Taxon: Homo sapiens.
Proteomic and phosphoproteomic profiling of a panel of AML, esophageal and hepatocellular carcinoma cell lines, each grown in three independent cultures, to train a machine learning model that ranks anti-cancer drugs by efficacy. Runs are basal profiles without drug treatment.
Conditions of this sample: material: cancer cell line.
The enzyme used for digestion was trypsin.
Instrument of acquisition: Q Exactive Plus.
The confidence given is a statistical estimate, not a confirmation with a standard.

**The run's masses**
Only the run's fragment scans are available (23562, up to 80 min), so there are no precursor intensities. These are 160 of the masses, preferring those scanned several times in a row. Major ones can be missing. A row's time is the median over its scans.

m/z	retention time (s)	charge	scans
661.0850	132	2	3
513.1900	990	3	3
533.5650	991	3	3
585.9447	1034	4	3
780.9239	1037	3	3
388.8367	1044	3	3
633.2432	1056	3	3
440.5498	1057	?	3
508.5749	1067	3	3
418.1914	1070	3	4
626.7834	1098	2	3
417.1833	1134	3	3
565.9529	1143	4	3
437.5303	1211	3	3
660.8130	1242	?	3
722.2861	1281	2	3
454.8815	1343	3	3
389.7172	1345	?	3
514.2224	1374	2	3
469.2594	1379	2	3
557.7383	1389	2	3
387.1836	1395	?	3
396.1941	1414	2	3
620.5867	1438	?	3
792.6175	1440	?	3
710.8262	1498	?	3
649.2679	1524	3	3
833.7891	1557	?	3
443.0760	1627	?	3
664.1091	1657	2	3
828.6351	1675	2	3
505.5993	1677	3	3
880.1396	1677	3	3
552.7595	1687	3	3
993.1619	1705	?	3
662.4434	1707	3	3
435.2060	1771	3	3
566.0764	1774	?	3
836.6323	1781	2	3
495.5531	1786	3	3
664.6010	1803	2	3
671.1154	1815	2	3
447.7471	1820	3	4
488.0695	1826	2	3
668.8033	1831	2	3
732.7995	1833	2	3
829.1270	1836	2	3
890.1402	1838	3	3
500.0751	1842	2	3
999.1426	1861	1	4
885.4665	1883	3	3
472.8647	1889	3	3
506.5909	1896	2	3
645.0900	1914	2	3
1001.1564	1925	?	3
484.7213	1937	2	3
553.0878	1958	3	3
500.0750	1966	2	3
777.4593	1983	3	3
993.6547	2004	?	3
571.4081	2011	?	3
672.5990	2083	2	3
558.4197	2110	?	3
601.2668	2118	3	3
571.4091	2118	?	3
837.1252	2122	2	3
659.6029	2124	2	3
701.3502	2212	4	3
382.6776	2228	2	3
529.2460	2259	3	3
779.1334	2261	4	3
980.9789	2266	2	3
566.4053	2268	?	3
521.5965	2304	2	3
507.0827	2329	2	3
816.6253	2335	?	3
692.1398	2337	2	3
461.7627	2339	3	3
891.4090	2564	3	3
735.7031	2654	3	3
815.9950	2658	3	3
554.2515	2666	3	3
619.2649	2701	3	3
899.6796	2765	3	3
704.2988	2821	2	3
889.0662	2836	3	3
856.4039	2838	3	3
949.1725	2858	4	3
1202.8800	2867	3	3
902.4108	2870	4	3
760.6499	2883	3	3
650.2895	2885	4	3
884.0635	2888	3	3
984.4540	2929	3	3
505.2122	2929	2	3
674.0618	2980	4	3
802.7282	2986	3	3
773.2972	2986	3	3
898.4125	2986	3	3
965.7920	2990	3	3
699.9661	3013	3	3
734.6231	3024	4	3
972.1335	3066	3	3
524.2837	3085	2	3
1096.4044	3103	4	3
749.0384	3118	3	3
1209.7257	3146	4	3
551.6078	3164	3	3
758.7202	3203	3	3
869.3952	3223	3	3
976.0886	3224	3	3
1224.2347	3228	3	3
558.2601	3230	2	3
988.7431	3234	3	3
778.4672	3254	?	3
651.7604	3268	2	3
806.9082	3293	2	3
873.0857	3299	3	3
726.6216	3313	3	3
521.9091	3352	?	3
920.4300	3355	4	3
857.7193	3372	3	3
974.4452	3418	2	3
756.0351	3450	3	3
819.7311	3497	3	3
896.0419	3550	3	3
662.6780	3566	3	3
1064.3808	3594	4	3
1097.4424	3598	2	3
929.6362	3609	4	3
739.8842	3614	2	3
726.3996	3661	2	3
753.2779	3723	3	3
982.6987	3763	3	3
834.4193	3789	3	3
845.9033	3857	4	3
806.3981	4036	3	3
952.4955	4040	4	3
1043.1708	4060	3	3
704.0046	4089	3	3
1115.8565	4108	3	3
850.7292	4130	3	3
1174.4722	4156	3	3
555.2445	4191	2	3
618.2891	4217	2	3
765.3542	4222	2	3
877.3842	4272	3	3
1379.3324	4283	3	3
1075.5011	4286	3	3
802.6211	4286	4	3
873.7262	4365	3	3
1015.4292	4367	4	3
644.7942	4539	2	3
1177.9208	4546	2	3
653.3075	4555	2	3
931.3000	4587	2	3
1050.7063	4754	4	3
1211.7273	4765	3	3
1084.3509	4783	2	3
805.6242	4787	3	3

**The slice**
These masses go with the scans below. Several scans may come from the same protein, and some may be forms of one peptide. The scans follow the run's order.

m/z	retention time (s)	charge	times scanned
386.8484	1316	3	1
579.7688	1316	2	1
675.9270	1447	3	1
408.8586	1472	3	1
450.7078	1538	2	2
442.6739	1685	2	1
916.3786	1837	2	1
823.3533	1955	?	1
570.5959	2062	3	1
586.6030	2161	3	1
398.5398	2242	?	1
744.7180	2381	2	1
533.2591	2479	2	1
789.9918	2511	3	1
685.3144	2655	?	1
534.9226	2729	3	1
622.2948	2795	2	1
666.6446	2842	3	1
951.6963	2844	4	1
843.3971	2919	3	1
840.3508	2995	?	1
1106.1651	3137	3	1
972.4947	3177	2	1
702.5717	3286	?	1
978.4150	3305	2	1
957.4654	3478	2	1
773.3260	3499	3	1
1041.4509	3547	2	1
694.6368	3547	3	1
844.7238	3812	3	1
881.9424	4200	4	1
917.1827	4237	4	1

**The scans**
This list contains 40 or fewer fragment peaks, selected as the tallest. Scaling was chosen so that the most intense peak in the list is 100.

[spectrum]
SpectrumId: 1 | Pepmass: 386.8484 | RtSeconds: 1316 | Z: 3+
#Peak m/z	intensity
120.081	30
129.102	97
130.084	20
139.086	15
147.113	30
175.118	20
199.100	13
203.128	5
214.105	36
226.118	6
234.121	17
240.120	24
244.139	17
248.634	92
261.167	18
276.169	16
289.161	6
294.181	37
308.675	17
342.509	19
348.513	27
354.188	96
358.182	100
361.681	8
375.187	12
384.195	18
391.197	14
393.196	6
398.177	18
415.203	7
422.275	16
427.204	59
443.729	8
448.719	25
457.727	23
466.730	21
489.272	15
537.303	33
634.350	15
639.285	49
Fragment assignments:
| m/z | ion |
|---|---|
| 147.11 | y1 +K |
| 294.18 | y2 +F |
| 422.28 | y3 +K |
| 537.30 | y4 +D |
| 634.35 | y5 +P |
| 244.14 | b2 +RS |
| 358.18 | b3 +N |
| 129.10 | y1-H2O |
| 130.08 | y1-NH3 |
| 276.17 | y2-H2O |
| 203.13 | y3-NH3^2 |
| 308.68 | y5-H2O^2 |
| 427.20 | b4-H3PO4 |
| 214.11 | b4-H3PO4^2 |
| 639.29 | b6-H3PO4 |
| 384.20 | b7-H3PO4^2 |
| 457.73 | b8-H3PO4^2 |
| 354.19 | p-H3PO4^3 |
| 391.20 | internal DKF |
| 120.08 | F immonium |
ID: RSNS[Phospho]PDKFK
Est. probability: 99%
Also possible: -

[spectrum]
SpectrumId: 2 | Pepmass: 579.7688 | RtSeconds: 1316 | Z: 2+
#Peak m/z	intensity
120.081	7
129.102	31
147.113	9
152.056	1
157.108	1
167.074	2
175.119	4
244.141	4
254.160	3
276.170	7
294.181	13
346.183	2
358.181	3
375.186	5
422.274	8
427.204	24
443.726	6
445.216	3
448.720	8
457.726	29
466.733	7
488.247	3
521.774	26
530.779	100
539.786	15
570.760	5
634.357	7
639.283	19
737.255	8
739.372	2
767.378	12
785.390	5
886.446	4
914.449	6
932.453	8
Same neutral mass as scan 1, at another charge and at about the same time. Recurring here: that scan's b2, b3, y1, y2, y3 and y5.
Fragment assignments:
| m/z | ion |
|---|---|
| 147.11 | y1 +K |
| 294.18 | y2 +F |
| 422.27 | y3 +K |
| 634.36 | y5 +PD |
| 244.14 | b2 +RS |
| 358.18 | b3 +N |
| 737.26 | b6 +S[Phospho]PD |
| 129.10 | y1-H2O |
| 276.17 | y2-H2O |
| 427.20 | b4-H3PO4 |
| 639.28 | b6-H3PO4 |
| 767.38 | b7-H3PO4 |
| 914.45 | b8-H3PO4 |
| 457.73 | b8-H3PO4^2 |
| 530.78 | p-H3PO4^2 |
| 570.76 | p-H2O^2 |
| 488.25 | internal PDKF |
| 120.08 | F immonium |
ID: RSNS[Phospho]PDKFK
Est. probability: 99%
Also possible: -

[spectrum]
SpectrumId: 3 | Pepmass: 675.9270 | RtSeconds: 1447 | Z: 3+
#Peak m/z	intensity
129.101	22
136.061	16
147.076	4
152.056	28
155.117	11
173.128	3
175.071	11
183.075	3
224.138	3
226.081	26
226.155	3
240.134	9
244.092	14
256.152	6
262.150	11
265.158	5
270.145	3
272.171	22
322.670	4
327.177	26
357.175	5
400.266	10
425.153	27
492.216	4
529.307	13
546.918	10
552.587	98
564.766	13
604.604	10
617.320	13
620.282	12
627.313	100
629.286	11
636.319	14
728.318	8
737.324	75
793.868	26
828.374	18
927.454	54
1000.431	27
Fragment assignments:
| m/z | ion |
|---|---|
| 272.17 | y2 +PR |
| 400.27 | y3 +K |
| 529.31 | y4 +E |
| 265.16 | y4^2 |
| 322.67 | y5^2 +D |
| 175.07 | b2 +SS |
| 256.15 | y4-H2O^2 |
| 627.31 | y5-NH3 |
| 828.37 | y7-H3PO4 |
| 1000.43 | y9-H3PO4 |
| 564.77 | y10-H3PO4^2 |
| 629.29 | y11-H3PO4^2 |
| 737.32 | y13-H3PO4^2 |
| 793.87 | y14-H3PO4^2 |
| 244.09 | b3-H3PO4 |
| 357.18 | b4-H3PO4 |
| 147.08 | a2 |
| 226.16 | internal KP |
ID: SSS[Phospho]ISEEKGDS[Phospho]DDEKPR
Est. probability: 85%
Also possible: S[Phospho]SSISEEKGDS[Phospho]DDEKPR (confidence 5%)
Too few site-determining ions to place the modification firmly.

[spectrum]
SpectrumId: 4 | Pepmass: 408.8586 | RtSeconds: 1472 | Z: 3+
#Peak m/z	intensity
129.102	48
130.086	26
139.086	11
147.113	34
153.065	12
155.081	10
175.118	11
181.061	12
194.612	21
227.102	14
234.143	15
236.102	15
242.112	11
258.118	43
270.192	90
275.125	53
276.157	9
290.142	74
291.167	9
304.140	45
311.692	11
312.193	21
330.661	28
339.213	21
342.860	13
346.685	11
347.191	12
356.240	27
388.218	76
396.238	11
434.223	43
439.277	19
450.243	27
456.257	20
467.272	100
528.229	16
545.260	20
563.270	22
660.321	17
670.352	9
Fragment assignments:
| m/z | ion |
|---|---|
| 147.11 | y1 +K |
| 276.16 | y2 +E |
| 347.19 | y3 +A |
| 434.22 | y4 +S |
| 563.27 | y5 +E |
| 660.32 | y6 +P |
| 330.66 | y6^2 |
| 270.19 | b2 +RL |
| 129.10 | y1-H2O |
| 130.09 | y1-NH3 |
| 545.26 | y5-H2O |
| 339.21 | b3-H3PO4 |
| 467.27 | b4-H3PO4 |
| 234.14 | b4-H3PO4^2 |
| 227.10 | internal PE |
ID: RLS[Phospho]QPESAEK
Est. probability: 99%
Also possible: -

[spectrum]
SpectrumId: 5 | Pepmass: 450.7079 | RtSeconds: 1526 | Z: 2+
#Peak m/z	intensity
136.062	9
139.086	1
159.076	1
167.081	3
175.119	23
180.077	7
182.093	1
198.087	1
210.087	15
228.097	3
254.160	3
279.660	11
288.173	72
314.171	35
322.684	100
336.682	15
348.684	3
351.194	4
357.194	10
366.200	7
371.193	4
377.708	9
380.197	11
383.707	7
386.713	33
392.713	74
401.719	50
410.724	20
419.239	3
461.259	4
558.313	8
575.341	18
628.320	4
Fragment assignments:
| m/z | ion |
|---|---|
| 175.12 | y1 +R |
| 419.24 | y3 +PF |
| 575.34 | y4 +R |
| 288.17 | y4^2 |
| 159.08 | b2 +AS |
| 558.31 | y4-NH3 |
| 279.66 | y4-NH3^2 |
| 322.68 | y5-H3PO4^2 |
| 366.20 | y6-H3PO4^2 |
| 228.10 | b3-H3PO4 |
| 628.32 | b6-H3PO4 |
| 401.72 | p-H3PO4^2 |
| 254.16 | internal RP |
ID: ASS[Phospho]RPFR
Est. probability: 85%
Also possible: -

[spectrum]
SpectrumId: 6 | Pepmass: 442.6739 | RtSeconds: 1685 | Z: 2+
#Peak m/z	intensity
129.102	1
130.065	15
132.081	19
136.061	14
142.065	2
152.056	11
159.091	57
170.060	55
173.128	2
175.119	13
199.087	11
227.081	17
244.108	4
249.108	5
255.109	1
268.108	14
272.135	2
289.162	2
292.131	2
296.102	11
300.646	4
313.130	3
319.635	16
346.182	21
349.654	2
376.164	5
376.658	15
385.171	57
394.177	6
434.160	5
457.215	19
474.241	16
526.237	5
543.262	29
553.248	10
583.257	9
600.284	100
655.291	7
Fragment assignments:
| m/z | ion |
|---|---|
| 175.12 | y1 +R |
| 289.16 | y2 +N |
| 346.18 | y3 +G |
| 474.24 | y4 +Q |
| 244.11 | b2 +WG |
| 272.14 | y2-NH3 |
| 457.22 | y4-NH3 |
| 543.26 | y5-H3PO4 |
| 600.28 | y6-H3PO4 |
| 300.65 | y6-H3PO4^2 |
| 313.13 | b3-H3PO4 |
| 434.16 | p-NH3^2 |
| 159.09 | W immonium |
ID: WGS[Phospho]QGNR
Est. probability: 99%
Also possible: -

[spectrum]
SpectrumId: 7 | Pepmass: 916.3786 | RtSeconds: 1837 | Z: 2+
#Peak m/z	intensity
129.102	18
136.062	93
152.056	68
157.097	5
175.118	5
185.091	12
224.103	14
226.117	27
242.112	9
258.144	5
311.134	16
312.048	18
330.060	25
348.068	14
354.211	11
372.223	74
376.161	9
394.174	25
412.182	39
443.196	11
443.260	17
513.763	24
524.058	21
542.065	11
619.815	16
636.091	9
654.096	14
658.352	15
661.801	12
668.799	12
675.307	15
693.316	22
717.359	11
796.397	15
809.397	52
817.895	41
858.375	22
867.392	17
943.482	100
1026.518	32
Fragment assignments:
| m/z | ion |
|---|---|
| 372.22 | y3 +PQK |
| 443.26 | y4 +A |
| 658.35 | y6 +SQ |
| 943.48 | y9 +PTS |
| 661.80 | y12^2 +PTT[Phospho] |
| 185.09 | b2 +SP |
| 242.11 | b3 +G |
| 129.10 | y1-H2O |
| 258.14 | y2-NH3 |
| 354.21 | y3-H2O |
| 1026.52 | y10-H3PO4 |
| 513.76 | y10-H3PO4^2 |
| 224.10 | b3-H2O |
| 311.13 | b4-H3PO4 |
| 412.18 | b5-H3PO4 |
| 157.10 | a2 |
| 867.39 | p-H3PO4^2 |
| 226.12 | internal PQ |
ID: SPGS[Phospho]TPTT[Phospho]PTSSQAPQK
Est. probability: 55%
Also possible: SPGST[Phospho]PTT[Phospho]PTSSQAPQK (confidence 40%)
Too few site-determining ions to place the modification firmly.

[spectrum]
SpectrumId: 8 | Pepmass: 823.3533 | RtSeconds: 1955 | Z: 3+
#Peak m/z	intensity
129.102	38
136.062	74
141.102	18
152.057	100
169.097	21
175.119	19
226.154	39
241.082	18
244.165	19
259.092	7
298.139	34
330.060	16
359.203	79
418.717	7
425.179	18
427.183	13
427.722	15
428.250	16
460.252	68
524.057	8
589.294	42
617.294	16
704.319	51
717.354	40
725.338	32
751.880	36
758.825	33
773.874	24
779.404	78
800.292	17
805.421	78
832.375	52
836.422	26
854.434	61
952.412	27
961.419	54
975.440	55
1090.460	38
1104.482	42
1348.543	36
Fragment assignments:
| m/z | ion |
|---|---|
| 175.12 | y1 +R |
| 359.20 | y3 +PS |
| 460.25 | y4 +T |
| 589.29 | y5 +E |
| 717.35 | y6 +Q |
| 832.38 | y7 +D |
| 961.42 | y8 +E |
| 1090.46 | y9 +E |
| 1348.54 | y11 +EE |
| 758.83 | y13^2 +PA |
| 952.41 | b9 |
| 854.43 | b9-H3PO4 |
| 427.72 | b9-H3PO4^2 |
| 298.14 | internal PAE |
| 427.18 | internal PAEE |
ID: AAKLS[Phospho]EGSQPAEEEEDQETPSR
Est. probability: 80%
Also possible: AAKLSEGS[Phospho]QPAEEEEDQETPSR (confidence 10%)
Too few site-determining ions to place the modification firmly.

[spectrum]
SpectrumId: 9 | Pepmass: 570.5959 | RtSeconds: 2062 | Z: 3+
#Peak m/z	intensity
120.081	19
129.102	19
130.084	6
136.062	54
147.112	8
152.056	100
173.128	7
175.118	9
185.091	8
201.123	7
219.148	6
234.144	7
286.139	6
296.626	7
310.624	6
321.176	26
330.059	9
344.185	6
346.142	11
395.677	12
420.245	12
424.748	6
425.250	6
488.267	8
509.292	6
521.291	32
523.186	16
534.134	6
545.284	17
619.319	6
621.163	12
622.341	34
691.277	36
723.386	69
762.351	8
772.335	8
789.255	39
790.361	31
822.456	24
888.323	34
Fragment assignments:
| m/z | ion |
|---|---|
| 147.11 | y1 +K |
| 234.14 | y2 +S |
| 321.18 | y3 +S |
| 420.25 | y4 +V |
| 521.29 | y5 +T |
| 622.34 | y6 +T |
| 723.39 | y7 +T |
| 822.46 | y8 +V |
| 621.16 | b5 |
| 789.26 | b7 +PA |
| 888.32 | b8 +V |
| 129.10 | y1-H2O |
| 130.08 | y1-NH3 |
| 488.27 | y10-NH3^2 |
| 523.19 | b5-H3PO4 |
| 310.62 | b6-H3PO4^2 |
| 691.28 | b7-H3PO4 |
| 346.14 | b7-H3PO4^2 |
| 395.68 | b8-H3PO4^2 |
| 173.13 | internal VT-CO |
| 201.12 | internal VT |
| 534.13 | internal DNHS[Phospho] |
ID: SDNHS[Phospho]PAVVTTTVSSK
Est. probability: 65%
Also possible: S[Phospho]DNHSPAVVTTTVSSK (confidence 35%)
Too few site-determining ions to place the modification firmly.

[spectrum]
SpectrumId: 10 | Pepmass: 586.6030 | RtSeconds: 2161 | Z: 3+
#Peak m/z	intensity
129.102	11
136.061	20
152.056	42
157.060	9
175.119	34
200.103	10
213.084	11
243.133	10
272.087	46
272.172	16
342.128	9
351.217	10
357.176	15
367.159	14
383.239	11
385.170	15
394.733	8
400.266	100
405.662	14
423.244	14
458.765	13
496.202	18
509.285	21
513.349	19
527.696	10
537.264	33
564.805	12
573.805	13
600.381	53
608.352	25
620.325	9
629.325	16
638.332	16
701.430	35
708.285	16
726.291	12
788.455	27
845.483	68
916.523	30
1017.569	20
Fragment assignments:
| m/z | ion |
|---|---|
| 175.12 | y1 +R |
| 400.27 | y3 +PK |
| 513.35 | y4 +I |
| 600.38 | y5 +S |
| 701.43 | y6 +T |
| 351.22 | y6^2 |
| 788.46 | y7 +S |
| 394.73 | y7^2 |
| 845.48 | y8 +G |
| 423.24 | y8^2 |
| 916.52 | y9 +A |
| 458.77 | y9^2 |
| 1017.57 | y10 +T |
| 509.29 | y10^2 |
| 573.81 | y11^2 +E |
| 638.33 | y12^2 +E |
| 383.24 | y3-NH3 |
| 564.81 | y11-H2O^2 |
| 629.33 | y12-H2O^2 |
| 157.06 | b2-H3PO4 |
| 272.09 | b3-H3PO4 |
| 385.17 | b4-H3PO4 |
| 243.13 | internal LE |
ID: SS[Phospho]DLEETAGSTSIPKR
Est. probability: 70%
Also possible: S[Phospho]SDLEETAGSTSIPKR (confidence 30%)
Too few site-determining ions to place the modification firmly.

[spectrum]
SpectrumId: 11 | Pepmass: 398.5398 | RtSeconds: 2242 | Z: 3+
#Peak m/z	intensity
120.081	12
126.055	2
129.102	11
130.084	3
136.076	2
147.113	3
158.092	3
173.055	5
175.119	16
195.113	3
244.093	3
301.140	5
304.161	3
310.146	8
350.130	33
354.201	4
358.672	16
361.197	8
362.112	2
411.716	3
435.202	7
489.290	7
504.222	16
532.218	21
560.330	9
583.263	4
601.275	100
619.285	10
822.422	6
Fragment assignments:
| m/z | ion |
|---|---|
| 175.12 | y1 +R |
| 361.20 | y2 +W |
| 489.29 | y3 +K |
| 560.33 | y4 +A |
| 354.20 | y5^2 +F |
| 822.42 | y6 +D |
| 411.72 | y6^2 |
| 158.09 | y1-NH3 |
| 244.09 | internal DGA |
| 120.08 | F immonium |
ID: KDGADFAKWR
Est. probability: 99%
Also possible: -

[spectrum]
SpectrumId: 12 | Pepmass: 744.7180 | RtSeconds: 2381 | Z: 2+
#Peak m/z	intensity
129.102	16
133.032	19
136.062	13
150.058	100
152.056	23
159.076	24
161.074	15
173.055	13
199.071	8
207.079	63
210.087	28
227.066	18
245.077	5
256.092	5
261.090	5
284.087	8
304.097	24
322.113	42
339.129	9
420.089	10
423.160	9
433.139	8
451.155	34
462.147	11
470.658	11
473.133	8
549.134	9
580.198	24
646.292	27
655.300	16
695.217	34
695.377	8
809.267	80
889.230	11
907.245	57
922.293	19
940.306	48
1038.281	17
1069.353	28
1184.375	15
Fragment assignments:
| m/z | ion |
|---|---|
| 150.06 | y1 +M |
| 207.08 | y2 +G |
| 322.11 | y3 +D |
| 451.16 | y4 +E |
| 940.31 | y8 |
| 1069.35 | y9 +E |
| 420.09 | b3 +S[Phospho]DH |
| 549.13 | b4 +E |
| 907.25 | b7 +EDN |
| 1038.28 | b8 +M |
| 304.10 | y3-H2O |
| 433.14 | y4-H2O |
| 922.29 | y8-H2O |
| 580.20 | b5-H3PO4 |
| 695.22 | b6-H3PO4 |
| 809.27 | b7-H3PO4 |
| 889.23 | b7-H2O |
| 470.66 | b8-H3PO4^2 |
| 1184.38 | b10-H3PO4 |
| 173.06 | internal DG |
| 227.07 | internal ED-H2O |
| 245.08 | internal ED |
| 261.09 | internal ME |
ID: S[Phospho]DHEEDNMEDGM
Est. probability: 99%
Also possible: -

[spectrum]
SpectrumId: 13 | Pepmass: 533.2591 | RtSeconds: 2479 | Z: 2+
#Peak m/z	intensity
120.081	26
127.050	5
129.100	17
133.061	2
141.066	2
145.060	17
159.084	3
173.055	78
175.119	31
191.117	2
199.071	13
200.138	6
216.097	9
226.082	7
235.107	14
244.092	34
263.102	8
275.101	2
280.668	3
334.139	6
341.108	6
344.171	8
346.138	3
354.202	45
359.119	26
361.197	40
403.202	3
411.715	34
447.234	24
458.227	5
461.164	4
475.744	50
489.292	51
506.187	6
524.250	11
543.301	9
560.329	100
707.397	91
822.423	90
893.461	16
Relative to scan 11, this peptide measures about 128.09 Da lighter. The peaks in common include that scan's y1, y2, y3, y4, y5^2, y6 and y6^2.
Fragment assignments:
| m/z | ion |
|---|---|
| 175.12 | y1 +R |
| 361.20 | y2 +W |
| 489.29 | y3 +K |
| 560.33 | y4 +A |
| 280.67 | y4^2 |
| 707.40 | y5 +F |
| 354.20 | y5^2 |
| 822.42 | y6 +D |
| 411.72 | y6^2 |
| 893.46 | y7 +A |
| 447.23 | y7^2 |
| 475.74 | y8^2 +G |
| 173.06 | b2 +DG |
| 244.09 | b3 +A |
| 359.12 | b4 +D |
| 506.19 | b5 +F |
| 344.17 | y2-NH3 |
| 543.30 | y4-NH3 |
| 403.20 | y6-NH3^2 |
| 226.08 | b3-H2O |
| 341.11 | b4-H2O |
| 145.06 | a2 |
| 216.10 | a3 |
| 524.25 | p-H2O^2 |
| 200.14 | internal AK |
| 235.11 | internal DF-CO |
| 263.10 | internal DF |
| 334.14 | internal ADF |
| 120.08 | F immonium |
ID: DGADFAKWR
Est. probability: 99%
Also possible: -

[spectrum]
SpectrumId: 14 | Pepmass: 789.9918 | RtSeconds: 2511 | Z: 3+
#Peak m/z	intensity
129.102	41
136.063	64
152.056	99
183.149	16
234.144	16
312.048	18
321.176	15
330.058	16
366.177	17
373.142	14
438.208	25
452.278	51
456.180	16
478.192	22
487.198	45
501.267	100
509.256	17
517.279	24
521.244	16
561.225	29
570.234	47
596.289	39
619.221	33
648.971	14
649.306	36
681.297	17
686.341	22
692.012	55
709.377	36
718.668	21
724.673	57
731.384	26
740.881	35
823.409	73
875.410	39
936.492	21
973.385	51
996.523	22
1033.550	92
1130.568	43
Fragment assignments:
| m/z | ion |
|---|---|
| 234.14 | y2 +SK |
| 321.18 | y3 +S |
| 509.26 | y5 +ST |
| 596.29 | y6 +S |
| 709.38 | y7 +L |
| 823.41 | y8 +N |
| 936.49 | y9 +L |
| 1033.55 | y10 +P |
| 517.28 | y10^2 |
| 649.31 | y12^2 +PS[Phospho] |
| 366.18 | b3 +LDH |
| 129.10 | y1-H2O |
| 973.39 | b8-H3PO4 |
| 487.20 | b8-H3PO4^2 |
| 619.22 | b10-H3PO4^2 |
ID: LDHS[Phospho]RSNT[Phospho]PS[Phospho]PLNLSSTSSK
Est. probability: 35%
Also possible: LDHSRS[Phospho]NT[Phospho]PS[Phospho]PLNLSSTSSK (confidence 30%); LDHS[Phospho]RS[Phospho]NTPS[Phospho]PLNLSSTSSK (confidence 30%)
Too few site-determining ions to place the modification firmly.

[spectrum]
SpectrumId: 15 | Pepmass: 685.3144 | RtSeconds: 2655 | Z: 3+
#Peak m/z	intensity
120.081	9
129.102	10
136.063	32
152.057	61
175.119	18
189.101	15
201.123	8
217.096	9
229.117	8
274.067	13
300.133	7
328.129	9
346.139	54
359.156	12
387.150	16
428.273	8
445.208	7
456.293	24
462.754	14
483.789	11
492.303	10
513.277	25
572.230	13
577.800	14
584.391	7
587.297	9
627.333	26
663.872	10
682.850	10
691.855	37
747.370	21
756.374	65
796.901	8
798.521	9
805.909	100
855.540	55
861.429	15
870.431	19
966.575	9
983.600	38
Fragment assignments:
| m/z | ion |
|---|---|
| 175.12 | y1 +R |
| 428.27 | y3 +PR |
| 462.75 | y8^2 |
| 513.28 | y9^2 +T |
| 577.80 | y10^2 +E |
| 627.33 | y11^2 +V |
| 691.86 | y12^2 +E |
| 756.37 | y13^2 +E |
| 805.91 | y14^2 +V |
| 870.43 | y15^2 +E |
| 682.85 | y12-H2O^2 |
| 747.37 | y13-H2O^2 |
| 796.90 | y14-H2O^2 |
| 861.43 | y15-H2O^2 |
| 217.10 | b2-H3PO4 |
| 346.14 | b3-H3PO4 |
| 445.21 | b4-H3PO4 |
| 201.12 | internal EV-CO |
| 229.12 | internal EV |
| 120.08 | F immonium |
ID: S[Phospho]FEVEEVETPNSTPPRR
Est. probability: 99%
Also possible: -

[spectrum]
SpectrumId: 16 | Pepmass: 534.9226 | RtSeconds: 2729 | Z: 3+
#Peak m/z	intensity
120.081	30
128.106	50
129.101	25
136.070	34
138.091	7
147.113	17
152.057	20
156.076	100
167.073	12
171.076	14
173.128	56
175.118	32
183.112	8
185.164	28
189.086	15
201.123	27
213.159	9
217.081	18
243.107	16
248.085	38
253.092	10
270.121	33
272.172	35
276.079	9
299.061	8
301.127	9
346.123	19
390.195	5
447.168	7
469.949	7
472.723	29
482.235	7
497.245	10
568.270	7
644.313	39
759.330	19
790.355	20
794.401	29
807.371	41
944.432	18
Fragment assignments:
| m/z | ion |
|---|---|
| 156.08 | y1 +H |
| 270.12 | y2 +N |
| 497.25 | y4 +VQ |
| 644.31 | y5 +F |
| 807.37 | y6 +Y |
| 944.43 | y7 +H |
| 472.72 | y7^2 |
| 201.12 | b2 +VT |
| 253.09 | y2-NH3 |
| 790.36 | y6-NH3 |
| 183.11 | b2-H2O |
| 173.13 | a2 |
| 171.08 | internal TS-H2O |
| 189.09 | internal TS |
| 217.08 | internal SE |
| 243.11 | internal QN |
| 301.13 | internal HY |
| 346.12 | internal SEE |
| 447.17 | internal TSEE |
| 120.08 | F immonium |
ID: VTSEELHYFVQNH
Est. probability: 99%
Also possible: -

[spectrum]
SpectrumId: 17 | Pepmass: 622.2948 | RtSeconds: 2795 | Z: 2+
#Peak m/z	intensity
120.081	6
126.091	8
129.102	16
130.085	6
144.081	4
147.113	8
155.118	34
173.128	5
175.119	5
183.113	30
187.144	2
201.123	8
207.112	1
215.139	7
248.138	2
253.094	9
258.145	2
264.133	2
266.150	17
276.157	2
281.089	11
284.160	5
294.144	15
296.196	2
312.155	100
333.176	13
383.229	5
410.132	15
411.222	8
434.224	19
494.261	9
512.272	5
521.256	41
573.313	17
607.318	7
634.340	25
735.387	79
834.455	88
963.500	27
Fragment assignments:
| m/z | ion |
|---|---|
| 147.11 | y1 +K |
| 276.16 | y2 +E |
| 333.18 | y3 +G |
| 434.22 | y4 +T |
| 521.26 | y5 +S |
| 634.34 | y6 +I |
| 735.39 | y7 +T |
| 834.46 | y8 +V |
| 963.50 | y9 +E |
| 281.09 | b2 +S[Phospho]L |
| 410.13 | b3 +E |
| 129.10 | y1-H2O |
| 130.09 | y1-NH3 |
| 258.15 | y2-H2O |
| 183.11 | b2-H3PO4 |
| 312.16 | b3-H3PO4 |
| 411.22 | b4-H3PO4 |
| 512.27 | b5-H3PO4 |
| 253.09 | a2 |
| 173.13 | internal VT-CO |
| 187.14 | internal TI-CO |
| 201.12 | internal VT |
| 215.14 | internal TI |
ID: S[Phospho]LEVTISTGEK
Est. probability: 99%
Also possible: -

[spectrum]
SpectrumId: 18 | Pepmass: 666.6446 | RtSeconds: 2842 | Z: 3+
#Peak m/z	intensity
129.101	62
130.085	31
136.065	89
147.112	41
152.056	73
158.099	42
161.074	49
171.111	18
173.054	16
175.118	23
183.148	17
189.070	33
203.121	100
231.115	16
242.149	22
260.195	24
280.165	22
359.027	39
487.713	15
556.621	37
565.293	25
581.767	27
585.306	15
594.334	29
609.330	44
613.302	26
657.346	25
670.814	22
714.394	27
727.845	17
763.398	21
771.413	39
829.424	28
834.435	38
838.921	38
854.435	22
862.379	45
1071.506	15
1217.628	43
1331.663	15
Fragment assignments:
| m/z | ion |
|---|---|
| 147.11 | y1 +K |
| 260.20 | y2 +L |
| 714.39 | y6 |
| 829.42 | y7 +D |
| 1217.63 | y10 +PYK |
| 609.33 | y10^2 |
| 1331.66 | y11 +N |
| 771.41 | y13^2 +PI |
| 189.07 | b2 +GM |
| 129.10 | y1-H2O |
| 130.09 | y1-NH3 |
| 280.17 | y5-H2O^2 |
| 657.35 | y11-H2O^2 |
| 727.85 | b13-H3PO4^2 |
| 161.07 | a2 |
ID: GMTS[Phospho]PINPYKDHMSVLK
Est. probability: 90%
Also possible: GMT[Phospho]SPINPYKDHMSVLK (confidence 5%)
Too few site-determining ions to place the modification firmly.

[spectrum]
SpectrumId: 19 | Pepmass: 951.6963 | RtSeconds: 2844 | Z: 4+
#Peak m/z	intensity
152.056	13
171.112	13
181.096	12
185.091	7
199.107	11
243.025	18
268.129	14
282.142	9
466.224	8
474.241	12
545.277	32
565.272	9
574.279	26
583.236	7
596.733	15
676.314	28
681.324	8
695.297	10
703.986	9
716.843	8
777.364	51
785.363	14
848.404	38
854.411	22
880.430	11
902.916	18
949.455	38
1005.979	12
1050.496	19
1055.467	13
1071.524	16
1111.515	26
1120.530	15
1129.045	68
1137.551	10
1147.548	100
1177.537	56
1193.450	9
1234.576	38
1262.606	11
Fragment assignments:
| m/z | ion |
|---|---|
| 474.24 | y4 |
| 545.28 | y5 +A |
| 676.31 | y6 +M |
| 777.36 | y7 +T |
| 848.40 | y8 +A |
| 949.46 | y9 +T |
| 1050.50 | y10 +T |
| 1147.55 | y11 +P |
| 574.28 | y11^2 |
| 1234.58 | y12 +S |
| 716.84 | y14^2 +PT |
| 466.22 | y9-H2O^2 |
| 565.27 | y11-H2O^2 |
| 1193.45 | b11-NH3 |
| 596.73 | b11-H2O^2 |
| 695.30 | b13-NH3^2 |
| 1120.53 | b21-H2O^2 |
| 1137.55 | b22-H3PO4^2 |
| 1177.54 | b22-H2O^2 |
| 171.11 | internal PT-CO |
| 181.10 | internal PT-H2O |
| 185.09 | internal SP |
| 199.11 | internal PT |
ID: QHS[Phospho]NPGHAGPFPVVSVHNTTINPTSPTTATMANANR
Est. probability: 40%
Also possible: QHSNPGHAGPFPVVS[Phospho]VHNTTINPTSPTTATMANANR (confidence 25%); QHSNPGHAGPFPVVSVHNTT[Phospho]INPTSPTTATMANANR (confidence 10%); QHSNPGHAGPFPVVSVHNT[Phospho]TINPTSPTTATMANANR (confidence 10%)
Too few site-determining ions to place the modification firmly.

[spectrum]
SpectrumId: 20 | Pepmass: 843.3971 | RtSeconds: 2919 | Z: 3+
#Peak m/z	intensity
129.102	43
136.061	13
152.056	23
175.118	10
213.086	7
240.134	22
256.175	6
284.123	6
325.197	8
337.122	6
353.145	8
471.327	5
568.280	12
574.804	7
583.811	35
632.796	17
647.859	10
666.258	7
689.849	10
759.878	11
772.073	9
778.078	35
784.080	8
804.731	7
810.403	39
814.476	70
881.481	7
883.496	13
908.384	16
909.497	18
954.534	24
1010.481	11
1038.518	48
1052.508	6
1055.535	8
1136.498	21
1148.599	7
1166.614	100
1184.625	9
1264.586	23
Fragment assignments:
| m/z | ion |
|---|---|
| 175.12 | y1 +R |
| 814.48 | y7 |
| 1052.51 | y9 +AS[Phospho] |
| 256.18 | b2 +RV |
| 666.26 | b5 +S[Phospho]QD |
| 908.38 | b7 +LE |
| 1136.50 | b9 +VE |
| 1264.59 | b10 +K |
| 632.80 | b10^2 |
| 883.50 | y8-H3PO4 |
| 954.53 | y9-H3PO4 |
| 647.86 | y12-H3PO4^2 |
| 325.20 | b3-H3PO4 |
| 568.28 | b5-H3PO4 |
| 810.40 | b7-H3PO4 |
| 1038.52 | b9-H3PO4 |
| 1166.61 | b10-H3PO4 |
| 583.81 | b10-H3PO4^2 |
| 689.85 | b12-H3PO4^2 |
| 213.09 | internal PD |
| 284.12 | internal PDA |
ID: RVS[Phospho]QDLEVEKPDAS[Phospho]PTSLQLR
Est. probability: 98%
Also possible: -

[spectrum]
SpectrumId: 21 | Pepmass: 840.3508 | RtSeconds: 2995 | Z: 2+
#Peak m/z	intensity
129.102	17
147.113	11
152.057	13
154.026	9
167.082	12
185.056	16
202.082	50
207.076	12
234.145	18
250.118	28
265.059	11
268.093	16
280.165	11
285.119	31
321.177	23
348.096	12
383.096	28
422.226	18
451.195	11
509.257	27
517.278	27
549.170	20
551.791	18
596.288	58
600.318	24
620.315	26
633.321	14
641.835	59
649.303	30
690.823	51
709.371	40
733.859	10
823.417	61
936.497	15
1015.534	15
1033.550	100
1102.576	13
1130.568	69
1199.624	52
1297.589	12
Fragment assignments:
| m/z | ion |
|---|---|
| 147.11 | y1 +K |
| 234.15 | y2 +S |
| 321.18 | y3 +S |
| 422.23 | y4 +T |
| 509.26 | y5 +S |
| 596.29 | y6 +S |
| 709.37 | y7 +L |
| 823.42 | y8 +N |
| 936.50 | y9 +L |
| 1033.55 | y10 +P |
| 517.28 | y10^2 |
| 649.30 | y12^2 +PS[Phospho] |
| 202.08 | b2 +SN |
| 383.10 | b3 +T[Phospho] |
| 129.10 | y1-H2O |
| 1015.53 | y10-H2O |
| 1102.58 | y11-H3PO4 |
| 551.79 | y11-H3PO4^2 |
| 1199.62 | y12-H3PO4 |
| 600.32 | y12-H3PO4^2 |
| 690.82 | y13-H3PO4^2 |
| 185.06 | b2-NH3 |
| 285.12 | b3-H3PO4 |
| 549.17 | b5-H3PO4 |
| 265.06 | internal PS[Phospho] |
ID: SNT[Phospho]PS[Phospho]PLNLSSTSSK
Est. probability: 99%
Also possible: -

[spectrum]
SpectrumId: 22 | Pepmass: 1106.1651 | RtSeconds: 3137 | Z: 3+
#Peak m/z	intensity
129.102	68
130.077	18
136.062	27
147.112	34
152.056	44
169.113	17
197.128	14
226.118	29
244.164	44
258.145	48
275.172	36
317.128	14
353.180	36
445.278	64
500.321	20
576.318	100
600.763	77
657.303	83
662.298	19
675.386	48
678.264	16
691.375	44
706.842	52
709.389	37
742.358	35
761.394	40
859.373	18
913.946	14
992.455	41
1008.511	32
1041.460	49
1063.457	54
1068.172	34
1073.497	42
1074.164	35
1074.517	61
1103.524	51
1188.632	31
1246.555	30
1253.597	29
Fragment assignments:
| m/z | ion |
|---|---|
| 147.11 | y1 +K |
| 275.17 | y2 +Q |
| 445.28 | y4 +GI |
| 576.32 | y5 +M |
| 675.39 | y6 +V |
| 1188.63 | y11 |
| 353.18 | b3 +[Gln->pyro-Glu]-QLQ |
| 709.39 | b6 +DKL |
| 129.10 | y1-H2O |
| 258.15 | y2-NH3 |
| 691.38 | b6-H2O |
| 197.13 | a2 |
| 1073.50 | p-H3PO4^3 |
ID: [Gln->pyro-Glu]-QLQDKLNES[Phospho]DEQHQENEGTNQLVMGIQK
Est. probability: 85%
Also possible: -

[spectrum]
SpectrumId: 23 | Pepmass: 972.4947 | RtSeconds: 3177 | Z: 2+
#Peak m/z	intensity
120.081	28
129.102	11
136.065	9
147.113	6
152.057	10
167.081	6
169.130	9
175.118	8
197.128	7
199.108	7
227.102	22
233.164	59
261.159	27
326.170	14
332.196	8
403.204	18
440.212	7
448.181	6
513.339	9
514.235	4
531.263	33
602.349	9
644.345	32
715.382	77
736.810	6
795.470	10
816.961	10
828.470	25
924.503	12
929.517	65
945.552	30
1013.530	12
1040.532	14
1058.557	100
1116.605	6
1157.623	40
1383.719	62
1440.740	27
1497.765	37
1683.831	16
Fragment assignments:
| m/z | ion |
|---|---|
| 175.12 | y1 +R |
| 403.20 | y3 +NN |
| 531.26 | y4 +Q |
| 644.35 | y5 +L |
| 715.38 | y6 +A |
| 828.47 | y7 +I |
| 929.52 | y8 +T |
| 1058.56 | y9 +E |
| 1157.62 | y10 +V |
| 1383.72 | y12 +PE |
| 1440.74 | y13 +G |
| 1497.77 | y14 +G |
| 1683.83 | y16 +AD |
| 261.16 | b2 +FI |
| 332.20 | b3 +A |
| 514.24 | y4-NH3 |
| 233.16 | a2 |
| 199.11 | internal PE-CO |
| 227.10 | internal PE |
| 326.17 | internal PEV |
| 120.08 | F immonium |
ID: FIADGGPEVETIALQNNR
Est. probability: 99%
Also possible: -

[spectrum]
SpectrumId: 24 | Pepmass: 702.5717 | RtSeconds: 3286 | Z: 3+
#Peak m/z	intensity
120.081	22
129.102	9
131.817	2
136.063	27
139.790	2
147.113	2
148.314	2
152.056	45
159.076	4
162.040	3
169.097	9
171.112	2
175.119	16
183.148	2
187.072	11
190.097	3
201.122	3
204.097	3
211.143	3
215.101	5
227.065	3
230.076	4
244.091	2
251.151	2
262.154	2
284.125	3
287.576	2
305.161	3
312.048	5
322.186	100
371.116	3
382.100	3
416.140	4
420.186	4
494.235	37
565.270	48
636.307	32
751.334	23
Fragment assignments:
| m/z | ion |
|---|---|
| 175.12 | y1 +R |
| 322.19 | y2 +F |
| 494.24 | y4 +GD |
| 565.27 | y5 +A |
| 636.31 | y6 +A |
| 751.33 | y7 +D |
| 215.10 | b2 +VD |
| 382.10 | b3 +S[Phospho] |
| 305.16 | y2-NH3 |
| 420.19 | y3-NH3 |
| 284.13 | b3-H3PO4 |
| 159.08 | internal EG-CO |
| 187.07 | internal EG |
| 230.08 | internal ND |
| 244.09 | internal EN |
| 416.14 | internal NDDA |
| 120.08 | F immonium |
ID: VDS[Phospho]EGDFS[Phospho]ENDDAAGDFR
Est. probability: 90%
Also possible: -

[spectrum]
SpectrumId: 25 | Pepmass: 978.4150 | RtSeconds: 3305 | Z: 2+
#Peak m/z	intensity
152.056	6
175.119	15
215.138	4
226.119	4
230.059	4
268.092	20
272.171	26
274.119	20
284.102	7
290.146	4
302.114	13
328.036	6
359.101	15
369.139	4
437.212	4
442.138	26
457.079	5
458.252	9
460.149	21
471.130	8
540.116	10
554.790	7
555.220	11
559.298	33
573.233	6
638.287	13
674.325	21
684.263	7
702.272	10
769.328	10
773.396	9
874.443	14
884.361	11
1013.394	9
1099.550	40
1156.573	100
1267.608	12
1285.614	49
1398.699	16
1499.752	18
Fragment assignments:
| m/z | ion |
|---|---|
| 175.12 | y1 +R |
| 272.17 | y2 +P |
| 458.25 | y3 +W |
| 559.30 | y4 +T |
| 674.33 | y5 +D |
| 773.40 | y6 +V |
| 874.44 | y7 +T |
| 1099.55 | y9 +PQ |
| 1156.57 | y10 +G |
| 1285.61 | y11 +E |
| 1398.70 | y12 +L |
| 1499.75 | y13 +T |
| 328.04 | b2 +S[Phospho]C[Carbamidomethyl] |
| 457.08 | b3 +E |
| 1267.61 | y11-H2O |
| 230.06 | b2-H3PO4 |
| 359.10 | b3-H3PO4 |
| 460.15 | b4-H3PO4 |
| 540.12 | b4-H2O |
| 573.23 | b5-H3PO4 |
| 702.27 | b6-H3PO4 |
| 215.14 | internal TL |
| 226.12 | internal PQ |
ID: S[Phospho]C[Carbamidomethyl]ETLEGPQTVDTWPR
Est. probability: 99%
Also possible: -

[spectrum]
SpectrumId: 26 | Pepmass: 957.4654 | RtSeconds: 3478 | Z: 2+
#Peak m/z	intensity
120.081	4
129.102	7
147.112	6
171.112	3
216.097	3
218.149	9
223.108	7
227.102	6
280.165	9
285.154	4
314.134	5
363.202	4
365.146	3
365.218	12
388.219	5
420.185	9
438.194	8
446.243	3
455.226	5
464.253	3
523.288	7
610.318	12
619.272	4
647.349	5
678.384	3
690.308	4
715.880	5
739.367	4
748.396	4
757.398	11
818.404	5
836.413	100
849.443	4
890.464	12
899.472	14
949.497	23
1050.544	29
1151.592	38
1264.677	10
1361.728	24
Fragment assignments:
| m/z | ion |
|---|---|
| 147.11 | y1 +K |
| 218.15 | y2 +A |
| 365.22 | y3 +F |
| 523.29 | y5 +SA |
| 610.32 | y6 +S |
| 739.37 | y7 +E |
| 836.41 | y8 +P |
| 949.50 | y9 +L |
| 1050.54 | y10 +T |
| 1151.59 | y11 +T |
| 1264.68 | y12 +L |
| 1361.73 | y13 +P |
| 171.11 | b2 +IG |
| 285.15 | b3 +N |
| 129.10 | y1-H2O |
| 818.40 | y8-H2O |
| 715.88 | y14-H3PO4^2 |
| 455.23 | b5-H3PO4 |
| 216.10 | internal NT |
| 227.10 | internal PE |
| 314.13 | internal PES |
| 619.27 | internal PESSAF |
| 120.08 | F immonium |
ID: IGNTS[Phospho]PLTTLPESSAFAK
Est. probability: 95%
Also possible: -

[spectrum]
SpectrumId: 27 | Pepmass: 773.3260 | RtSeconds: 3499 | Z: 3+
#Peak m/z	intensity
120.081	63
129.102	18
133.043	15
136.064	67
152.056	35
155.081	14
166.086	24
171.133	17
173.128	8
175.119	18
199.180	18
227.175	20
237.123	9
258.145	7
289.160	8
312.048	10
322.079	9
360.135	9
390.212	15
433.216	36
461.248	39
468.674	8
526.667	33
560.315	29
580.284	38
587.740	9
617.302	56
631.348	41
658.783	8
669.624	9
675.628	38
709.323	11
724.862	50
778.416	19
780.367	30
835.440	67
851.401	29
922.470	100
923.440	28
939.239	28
Fragment assignments:
| m/z | ion |
|---|---|
| 175.12 | y1 +R |
| 289.16 | y3 +GG |
| 390.21 | y4 +T |
| 461.25 | y5 +A |
| 560.32 | y6 +V |
| 631.35 | y7 +A |
| 778.42 | y8 +F |
| 835.44 | y9 +G |
| 922.47 | y10 +S |
| 939.24 | b7 |
| 526.67 | b8^2 +L |
| 258.15 | internal LGS |
| 120.08 | F immonium |
| 133.04 | C(cam) immonium |
ID: RSSS[Phospho]S[Phospho]C[Carbamidomethyl]NLGSSLSGFAVATGGR
Est. probability: 20%
Also possible: RSS[Phospho]SS[Phospho]C[Carbamidomethyl]NLGSSLSGFAVATGGR (confidence 15%); RSS[Phospho]S[Phospho]SC[Carbamidomethyl]NLGSSLSGFAVATGGR (confidence 15%); RS[Phospho]SSS[Phospho]C[Carbamidomethyl]NLGSSLSGFAVATGGR (confidence 15%)
Too few site-determining ions to place the modification firmly.

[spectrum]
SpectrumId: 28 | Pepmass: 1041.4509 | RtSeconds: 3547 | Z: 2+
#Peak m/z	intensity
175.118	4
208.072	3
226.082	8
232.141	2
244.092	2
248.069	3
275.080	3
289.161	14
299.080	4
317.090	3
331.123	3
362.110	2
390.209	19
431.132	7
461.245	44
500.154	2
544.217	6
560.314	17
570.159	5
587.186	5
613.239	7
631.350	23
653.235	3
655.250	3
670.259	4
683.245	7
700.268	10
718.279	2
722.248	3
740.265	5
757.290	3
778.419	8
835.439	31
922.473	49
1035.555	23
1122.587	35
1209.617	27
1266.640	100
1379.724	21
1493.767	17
Fragment assignments:
| m/z | ion |
|---|---|
| 175.12 | y1 +R |
| 232.14 | y2 +G |
| 289.16 | y3 +G |
| 390.21 | y4 +T |
| 461.25 | y5 +A |
| 560.31 | y6 +V |
| 631.35 | y7 +A |
| 778.42 | y8 +F |
| 835.44 | y9 +G |
| 922.47 | y10 +S |
| 1035.56 | y11 +L |
| 1122.59 | y12 +S |
| 1209.62 | y13 +S |
| 1266.64 | y14 +G |
| 1379.72 | y15 +L |
| 1493.77 | y16 +N |
| 244.09 | b3-H3PO4 |
| 331.12 | b4-H3PO4 |
| 718.28 | b7-H3PO4 |
| 248.07 | internal SC[Carbamidomethyl] |
| 275.08 | internal C[Carbamidomethyl]N |
| 362.11 | internal SC[Carbamidomethyl]N |
ID: SSS[Phospho]SC[Carbamidomethyl]NLGSSLSGFAVATGGR
Est. probability: 40%
Also possible: SS[Phospho]SSC[Carbamidomethyl]NLGSSLSGFAVATGGR (confidence 30%); SSSS[Phospho]C[Carbamidomethyl]NLGSSLSGFAVATGGR (confidence 20%); S[Phospho]SSSC[Carbamidomethyl]NLGSSLSGFAVATGGR (confidence 5%)
Too few site-determining ions to place the modification firmly.

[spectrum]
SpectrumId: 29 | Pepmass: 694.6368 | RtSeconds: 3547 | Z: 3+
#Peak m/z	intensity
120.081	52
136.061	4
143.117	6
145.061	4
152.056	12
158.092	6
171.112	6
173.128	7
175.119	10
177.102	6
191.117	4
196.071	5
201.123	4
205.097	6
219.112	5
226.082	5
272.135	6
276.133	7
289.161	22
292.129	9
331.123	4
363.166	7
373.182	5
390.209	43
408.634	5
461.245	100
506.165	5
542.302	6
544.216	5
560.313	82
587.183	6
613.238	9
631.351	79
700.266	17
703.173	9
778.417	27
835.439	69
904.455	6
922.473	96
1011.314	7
Fragment assignments:
| m/z | ion |
|---|---|
| 175.12 | y1 +R |
| 289.16 | y3 +GG |
| 390.21 | y4 +T |
| 461.25 | y5 +A |
| 560.31 | y6 +V |
| 631.35 | y7 +A |
| 778.42 | y8 +F |
| 835.44 | y9 +G |
| 922.47 | y10 +S |
| 703.17 | b6 |
| 158.09 | y1-NH3 |
| 272.14 | y3-NH3 |
| 373.18 | y4-NH3 |
| 542.30 | y6-H2O |
| 904.46 | y10-H2O |
| 331.12 | b4-H3PO4 |
| 143.12 | internal LG-CO |
| 145.06 | internal GS |
| 171.11 | internal LG |
| 173.13 | internal SL-CO |
| 177.10 | internal GF-CO |
| 191.12 | internal FA-CO |
| 201.12 | internal SL |
| 205.10 | internal GF |
| 219.11 | internal FA |
| 276.13 | internal GFA |
| 292.13 | internal SGF |
| 363.17 | internal SGFA |
| 120.08 | F immonium |
ID: SS[Phospho]SSC[Carbamidomethyl]NLGSSLSGFAVATGGR
Est. probability: 25%
Also possible: SSSS[Phospho]C[Carbamidomethyl]NLGSSLSGFAVATGGR (confidence 25%); SSS[Phospho]SC[Carbamidomethyl]NLGSSLSGFAVATGGR (confidence 20%); S[Phospho]SSSC[Carbamidomethyl]NLGSSLSGFAVATGGR (confidence 15%)
Too few site-determining ions to place the modification firmly.

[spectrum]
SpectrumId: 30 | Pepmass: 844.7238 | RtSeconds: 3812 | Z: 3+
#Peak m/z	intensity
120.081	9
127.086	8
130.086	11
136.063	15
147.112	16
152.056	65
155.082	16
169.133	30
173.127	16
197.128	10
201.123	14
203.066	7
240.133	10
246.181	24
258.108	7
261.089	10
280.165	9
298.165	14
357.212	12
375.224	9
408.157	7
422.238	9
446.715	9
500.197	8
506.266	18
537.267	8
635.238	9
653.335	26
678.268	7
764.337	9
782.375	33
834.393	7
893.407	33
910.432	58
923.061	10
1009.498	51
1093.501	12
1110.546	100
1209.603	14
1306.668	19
Fragment assignments:
| m/z | ion |
|---|---|
| 147.11 | y1 +K |
| 246.18 | y2 +V |
| 375.22 | y3 +E |
| 506.27 | y4 +M |
| 653.34 | y5 +F |
| 782.38 | y6 +E |
| 910.43 | y7 +Q |
| 1009.50 | y8 +V |
| 1110.55 | y9 +T |
| 1306.67 | y11 +PV |
| 130.09 | y1-NH3 |
| 357.21 | y3-H2O |
| 893.41 | y7-NH3 |
| 446.72 | y7-H2O^2 |
| 240.13 | b2-NH3 |
| 120.08 | b2-H2O^2 |
| 635.24 | b5-NH3 |
| 127.09 | internal GP-CO |
| 155.08 | internal GP |
| 169.13 | internal PV-CO |
| 173.13 | internal LS-CO |
| 197.13 | internal PV |
| 201.12 | internal LS |
| 203.07 | internal DS |
| 258.11 | internal QE |
| 261.09 | internal ME |
| 408.16 | internal EFM |
ID: QKS[Phospho]LDSDLSDGPVTVQEFMEVK
Est. probability: 45%
Also possible: QKSLDS[Phospho]DLSDGPVTVQEFMEVK (confidence 25%); QKSLDSDLS[Phospho]DGPVTVQEFMEVK (confidence 25%)
Too few site-determining ions to place the modification firmly.

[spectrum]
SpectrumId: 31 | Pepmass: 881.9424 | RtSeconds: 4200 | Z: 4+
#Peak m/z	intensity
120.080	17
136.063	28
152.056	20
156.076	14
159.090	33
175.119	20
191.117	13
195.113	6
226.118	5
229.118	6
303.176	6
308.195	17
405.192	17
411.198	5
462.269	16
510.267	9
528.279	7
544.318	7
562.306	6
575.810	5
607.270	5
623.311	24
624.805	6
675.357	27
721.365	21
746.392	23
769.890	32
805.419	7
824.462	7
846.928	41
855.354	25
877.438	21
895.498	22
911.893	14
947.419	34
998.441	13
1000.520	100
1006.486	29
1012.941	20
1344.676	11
Fragment assignments:
| m/z | ion |
|---|---|
| 175.12 | y1 +R |
| 303.18 | y2 +Q |
| 544.32 | y4 +QI |
| 675.36 | y5 +M |
| 746.39 | y6 +A |
| 877.44 | y7 +M |
| 1006.49 | y8 +E |
| 1344.68 | y12 |
| 721.37 | y13^2 +P |
| 769.89 | y14^2 +P |
| 846.93 | y16^2 +PG |
| 1000.52 | y19^2 +PPL |
| 528.28 | b6 |
| 510.27 | b6-H2O |
| 805.42 | b9-H3PO4 |
| 195.11 | internal PP |
| 226.12 | internal PQ |
| 229.12 | internal VE |
| 308.20 | internal PPL |
| 462.27 | internal PPLPG |
| 623.31 | internal PPQTAQ |
ID: AAGQVTPPT[Phospho]PPQTAQPPLPGPPPAAVEMAMQIQR
Est. probability: 70%
Also possible: AAGQVTPPTPPQT[Phospho]AQPPLPGPPPAAVEMAMQIQR (confidence 10%); AAGQVT[Phospho]PPTPPQTAQPPLPGPPPAAVEMAMQIQR (confidence 5%)
Too few site-determining ions to place the modification firmly.

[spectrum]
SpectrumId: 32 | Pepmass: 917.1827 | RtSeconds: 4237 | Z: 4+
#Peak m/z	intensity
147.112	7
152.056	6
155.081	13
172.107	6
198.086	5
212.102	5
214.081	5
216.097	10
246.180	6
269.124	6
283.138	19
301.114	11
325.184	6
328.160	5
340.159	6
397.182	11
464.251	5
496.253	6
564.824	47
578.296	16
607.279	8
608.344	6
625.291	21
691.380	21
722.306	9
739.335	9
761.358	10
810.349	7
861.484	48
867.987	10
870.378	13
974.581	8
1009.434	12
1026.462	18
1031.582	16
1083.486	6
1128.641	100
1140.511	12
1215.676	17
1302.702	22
Fragment assignments:
| m/z | ion |
|---|---|
| 147.11 | y1 +K |
| 246.18 | y2 +V |
| 464.25 | y4 +SM |
| 578.30 | y5 +N |
| 691.38 | y6 +I |
| 861.48 | y8 +GL |
| 974.58 | y9 +L |
| 1031.58 | y10 +G |
| 1128.64 | y11 +P |
| 564.82 | y11^2 |
| 1215.68 | y12 +S |
| 608.34 | y12^2 |
| 1302.70 | y13 +S |
| 214.08 | b3-H2O |
| 301.11 | b4-H3PO4 |
| 625.29 | b7-H3PO4 |
| 739.34 | b8-H3PO4 |
| 870.38 | b9-H3PO4 |
| 1026.46 | b11-H3PO4 |
| 1083.49 | b12-H3PO4 |
| 1140.51 | b13-H3PO4 |
| 155.08 | internal GP |
| 198.09 | internal SQ-H2O |
| 212.10 | internal PN |
| 216.10 | internal SQ |
| 269.12 | internal GGPG |
| 283.14 | internal PGQ |
| 325.18 | internal PNL |
| 328.16 | internal QAQ |
| 340.16 | internal GPGQ |
ID: SGSS[Phospho]PNLNMGVGGPGQVMASQAQQSSPGLGLINSMVK
Est. probability: 50%
Also possible: S[Phospho]GSSPNLNMGVGGPGQVMASQAQQSSPGLGLINSMVK (confidence 25%); SGS[Phospho]SPNLNMGVGGPGQVMASQAQQSSPGLGLINSMVK (confidence 25%)
Too few site-determining ions to place the modification firmly.

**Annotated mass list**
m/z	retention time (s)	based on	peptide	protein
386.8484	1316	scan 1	RSNS[Phospho]PDKFK	CCDC6
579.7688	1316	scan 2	RSNS[Phospho]PDKFK	CCDC6
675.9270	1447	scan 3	SSS[Phospho]ISEEKGDS[Phospho]DDEKPR (site uncertain)	ACIN1
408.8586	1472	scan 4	RLS[Phospho]QPESAEK	ACIN1
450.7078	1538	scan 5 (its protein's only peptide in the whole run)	ASS[Phospho]RPFR	TMC8 (rests on one peptide)
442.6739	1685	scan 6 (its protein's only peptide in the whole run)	WGS[Phospho]QGNR	DEF6 (rests on one peptide)
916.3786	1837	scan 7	SPGS[Phospho]TPTT[Phospho]PTSSQAPQK (site uncertain)	NUP214
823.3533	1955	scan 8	AAKLS[Phospho]EGSQPAEEEEDQETPSR (site uncertain)	ACIN1
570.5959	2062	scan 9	SDNHS[Phospho]PAVVTTTVSSK (site uncertain)	ANKRD17
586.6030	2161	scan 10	SS[Phospho]DLEETAGSTSIPKR (site uncertain)	NOP56
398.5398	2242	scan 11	KDGADFAKWR	ALDOA (or a close relative)
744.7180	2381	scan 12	S[Phospho]DHEEDNMEDGM	ZEB2
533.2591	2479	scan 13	DGADFAKWR	ALDOA (or a close relative)
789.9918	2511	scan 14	LDHS[Phospho]RSNT[Phospho]PS[Phospho]PLNLSSTSSK (site uncertain)	ZEB2
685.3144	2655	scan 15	S[Phospho]FEVEEVETPNSTPPRR	SEPTIN9
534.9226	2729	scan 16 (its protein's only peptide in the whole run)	VTSEELHYFVQNH	UQCRC2 (rests on one peptide)
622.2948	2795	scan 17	S[Phospho]LEVTISTGEK	MEFV
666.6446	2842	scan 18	GMTS[Phospho]PINPYKDHMSVLK (site uncertain)	ZEB2
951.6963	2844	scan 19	QHS[Phospho]NPGHAGPFPVVSVHNTTINPTSPTTATMANANR (site uncertain)	TRIM33
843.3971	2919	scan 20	RVS[Phospho]QDLEVEKPDAS[Phospho]PTSLQLR	SASH1
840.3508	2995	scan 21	SNT[Phospho]PS[Phospho]PLNLSSTSSK	ZEB2
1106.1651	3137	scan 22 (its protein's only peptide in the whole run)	[Gln->pyro-Glu]-QLQDKLNES[Phospho]DEQHQENEGTNQLVMGIQK	TAF7 (rests on one peptide)
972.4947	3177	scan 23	FIADGGPEVETIALQNNR	SUGP1
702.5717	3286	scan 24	VDS[Phospho]EGDFS[Phospho]ENDDAAGDFR	AKAP8
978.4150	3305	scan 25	S[Phospho]C[Carbamidomethyl]ETLEGPQTVDTWPR	SASH1
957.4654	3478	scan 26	IGNTS[Phospho]PLTTLPESSAFAK	SP9
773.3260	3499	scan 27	RSSS[Phospho]S[Phospho]C[Carbamidomethyl]NLGSSLSGFAVATGGR (only a guess)	SP9, if the peptide is right
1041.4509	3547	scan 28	SSS[Phospho]SC[Carbamidomethyl]NLGSSLSGFAVATGGR (site uncertain)	SP9
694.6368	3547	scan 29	SS[Phospho]SSC[Carbamidomethyl]NLGSSLSGFAVATGGR (site uncertain)	SP9
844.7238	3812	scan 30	QKS[Phospho]LDSDLSDGPVTVQEFMEVK (site uncertain)	GIT2
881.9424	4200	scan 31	AAGQVTPPT[Phospho]PPQTAQPPLPGPPPAAVEMAMQIQR (site uncertain)	EP300
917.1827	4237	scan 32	SGSS[Phospho]PNLNMGVGGPGQVMASQAQQSSPGLGLINSMVK (site uncertain)	EP300

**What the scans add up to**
- Scans 3, 4 and 8: 3 peptides of Apoptotic chromatin condensation inducer in the nucleus (ACIN1, Q9UKV3). These scans cover residues 206-222, 236-257 and 708-717 of its 1341 residues.
- Scans 11 and 13: 2 peptides of Fructose-bisphosphate aldolase A (ALDOA, P04075). These scans cover residues 140-149 of its 364 residues. Each could also come from a close relative.
- Scans 12, 14, 18 and 21: 4 peptides of Zinc finger E-box-binding homeobox 2 (ZEB2, O60315). These scans cover residues 644-660, 775-794 and 1203-1214 of its 1214 residues.
- Scans 20 and 25: 2 peptides of SAM and SH3 domain-containing protein 1 (SASH1, O94885). These scans cover residues 88-108 and 821-836 of its 1247 residues.
- Scans 26, 28 and 29: 2 peptides of Transcription factor Sp9 (SP9, P0CG40). These scans cover residues 27-44 and 53-73 of its 484 residues. Scan 27 may belong here too.
- Scans 31 and 32: 2 peptides of Histone acetyltransferase p300 (EP300, Q09472). These scans cover residues 87-123 and 1901-1934 of its 2414 residues.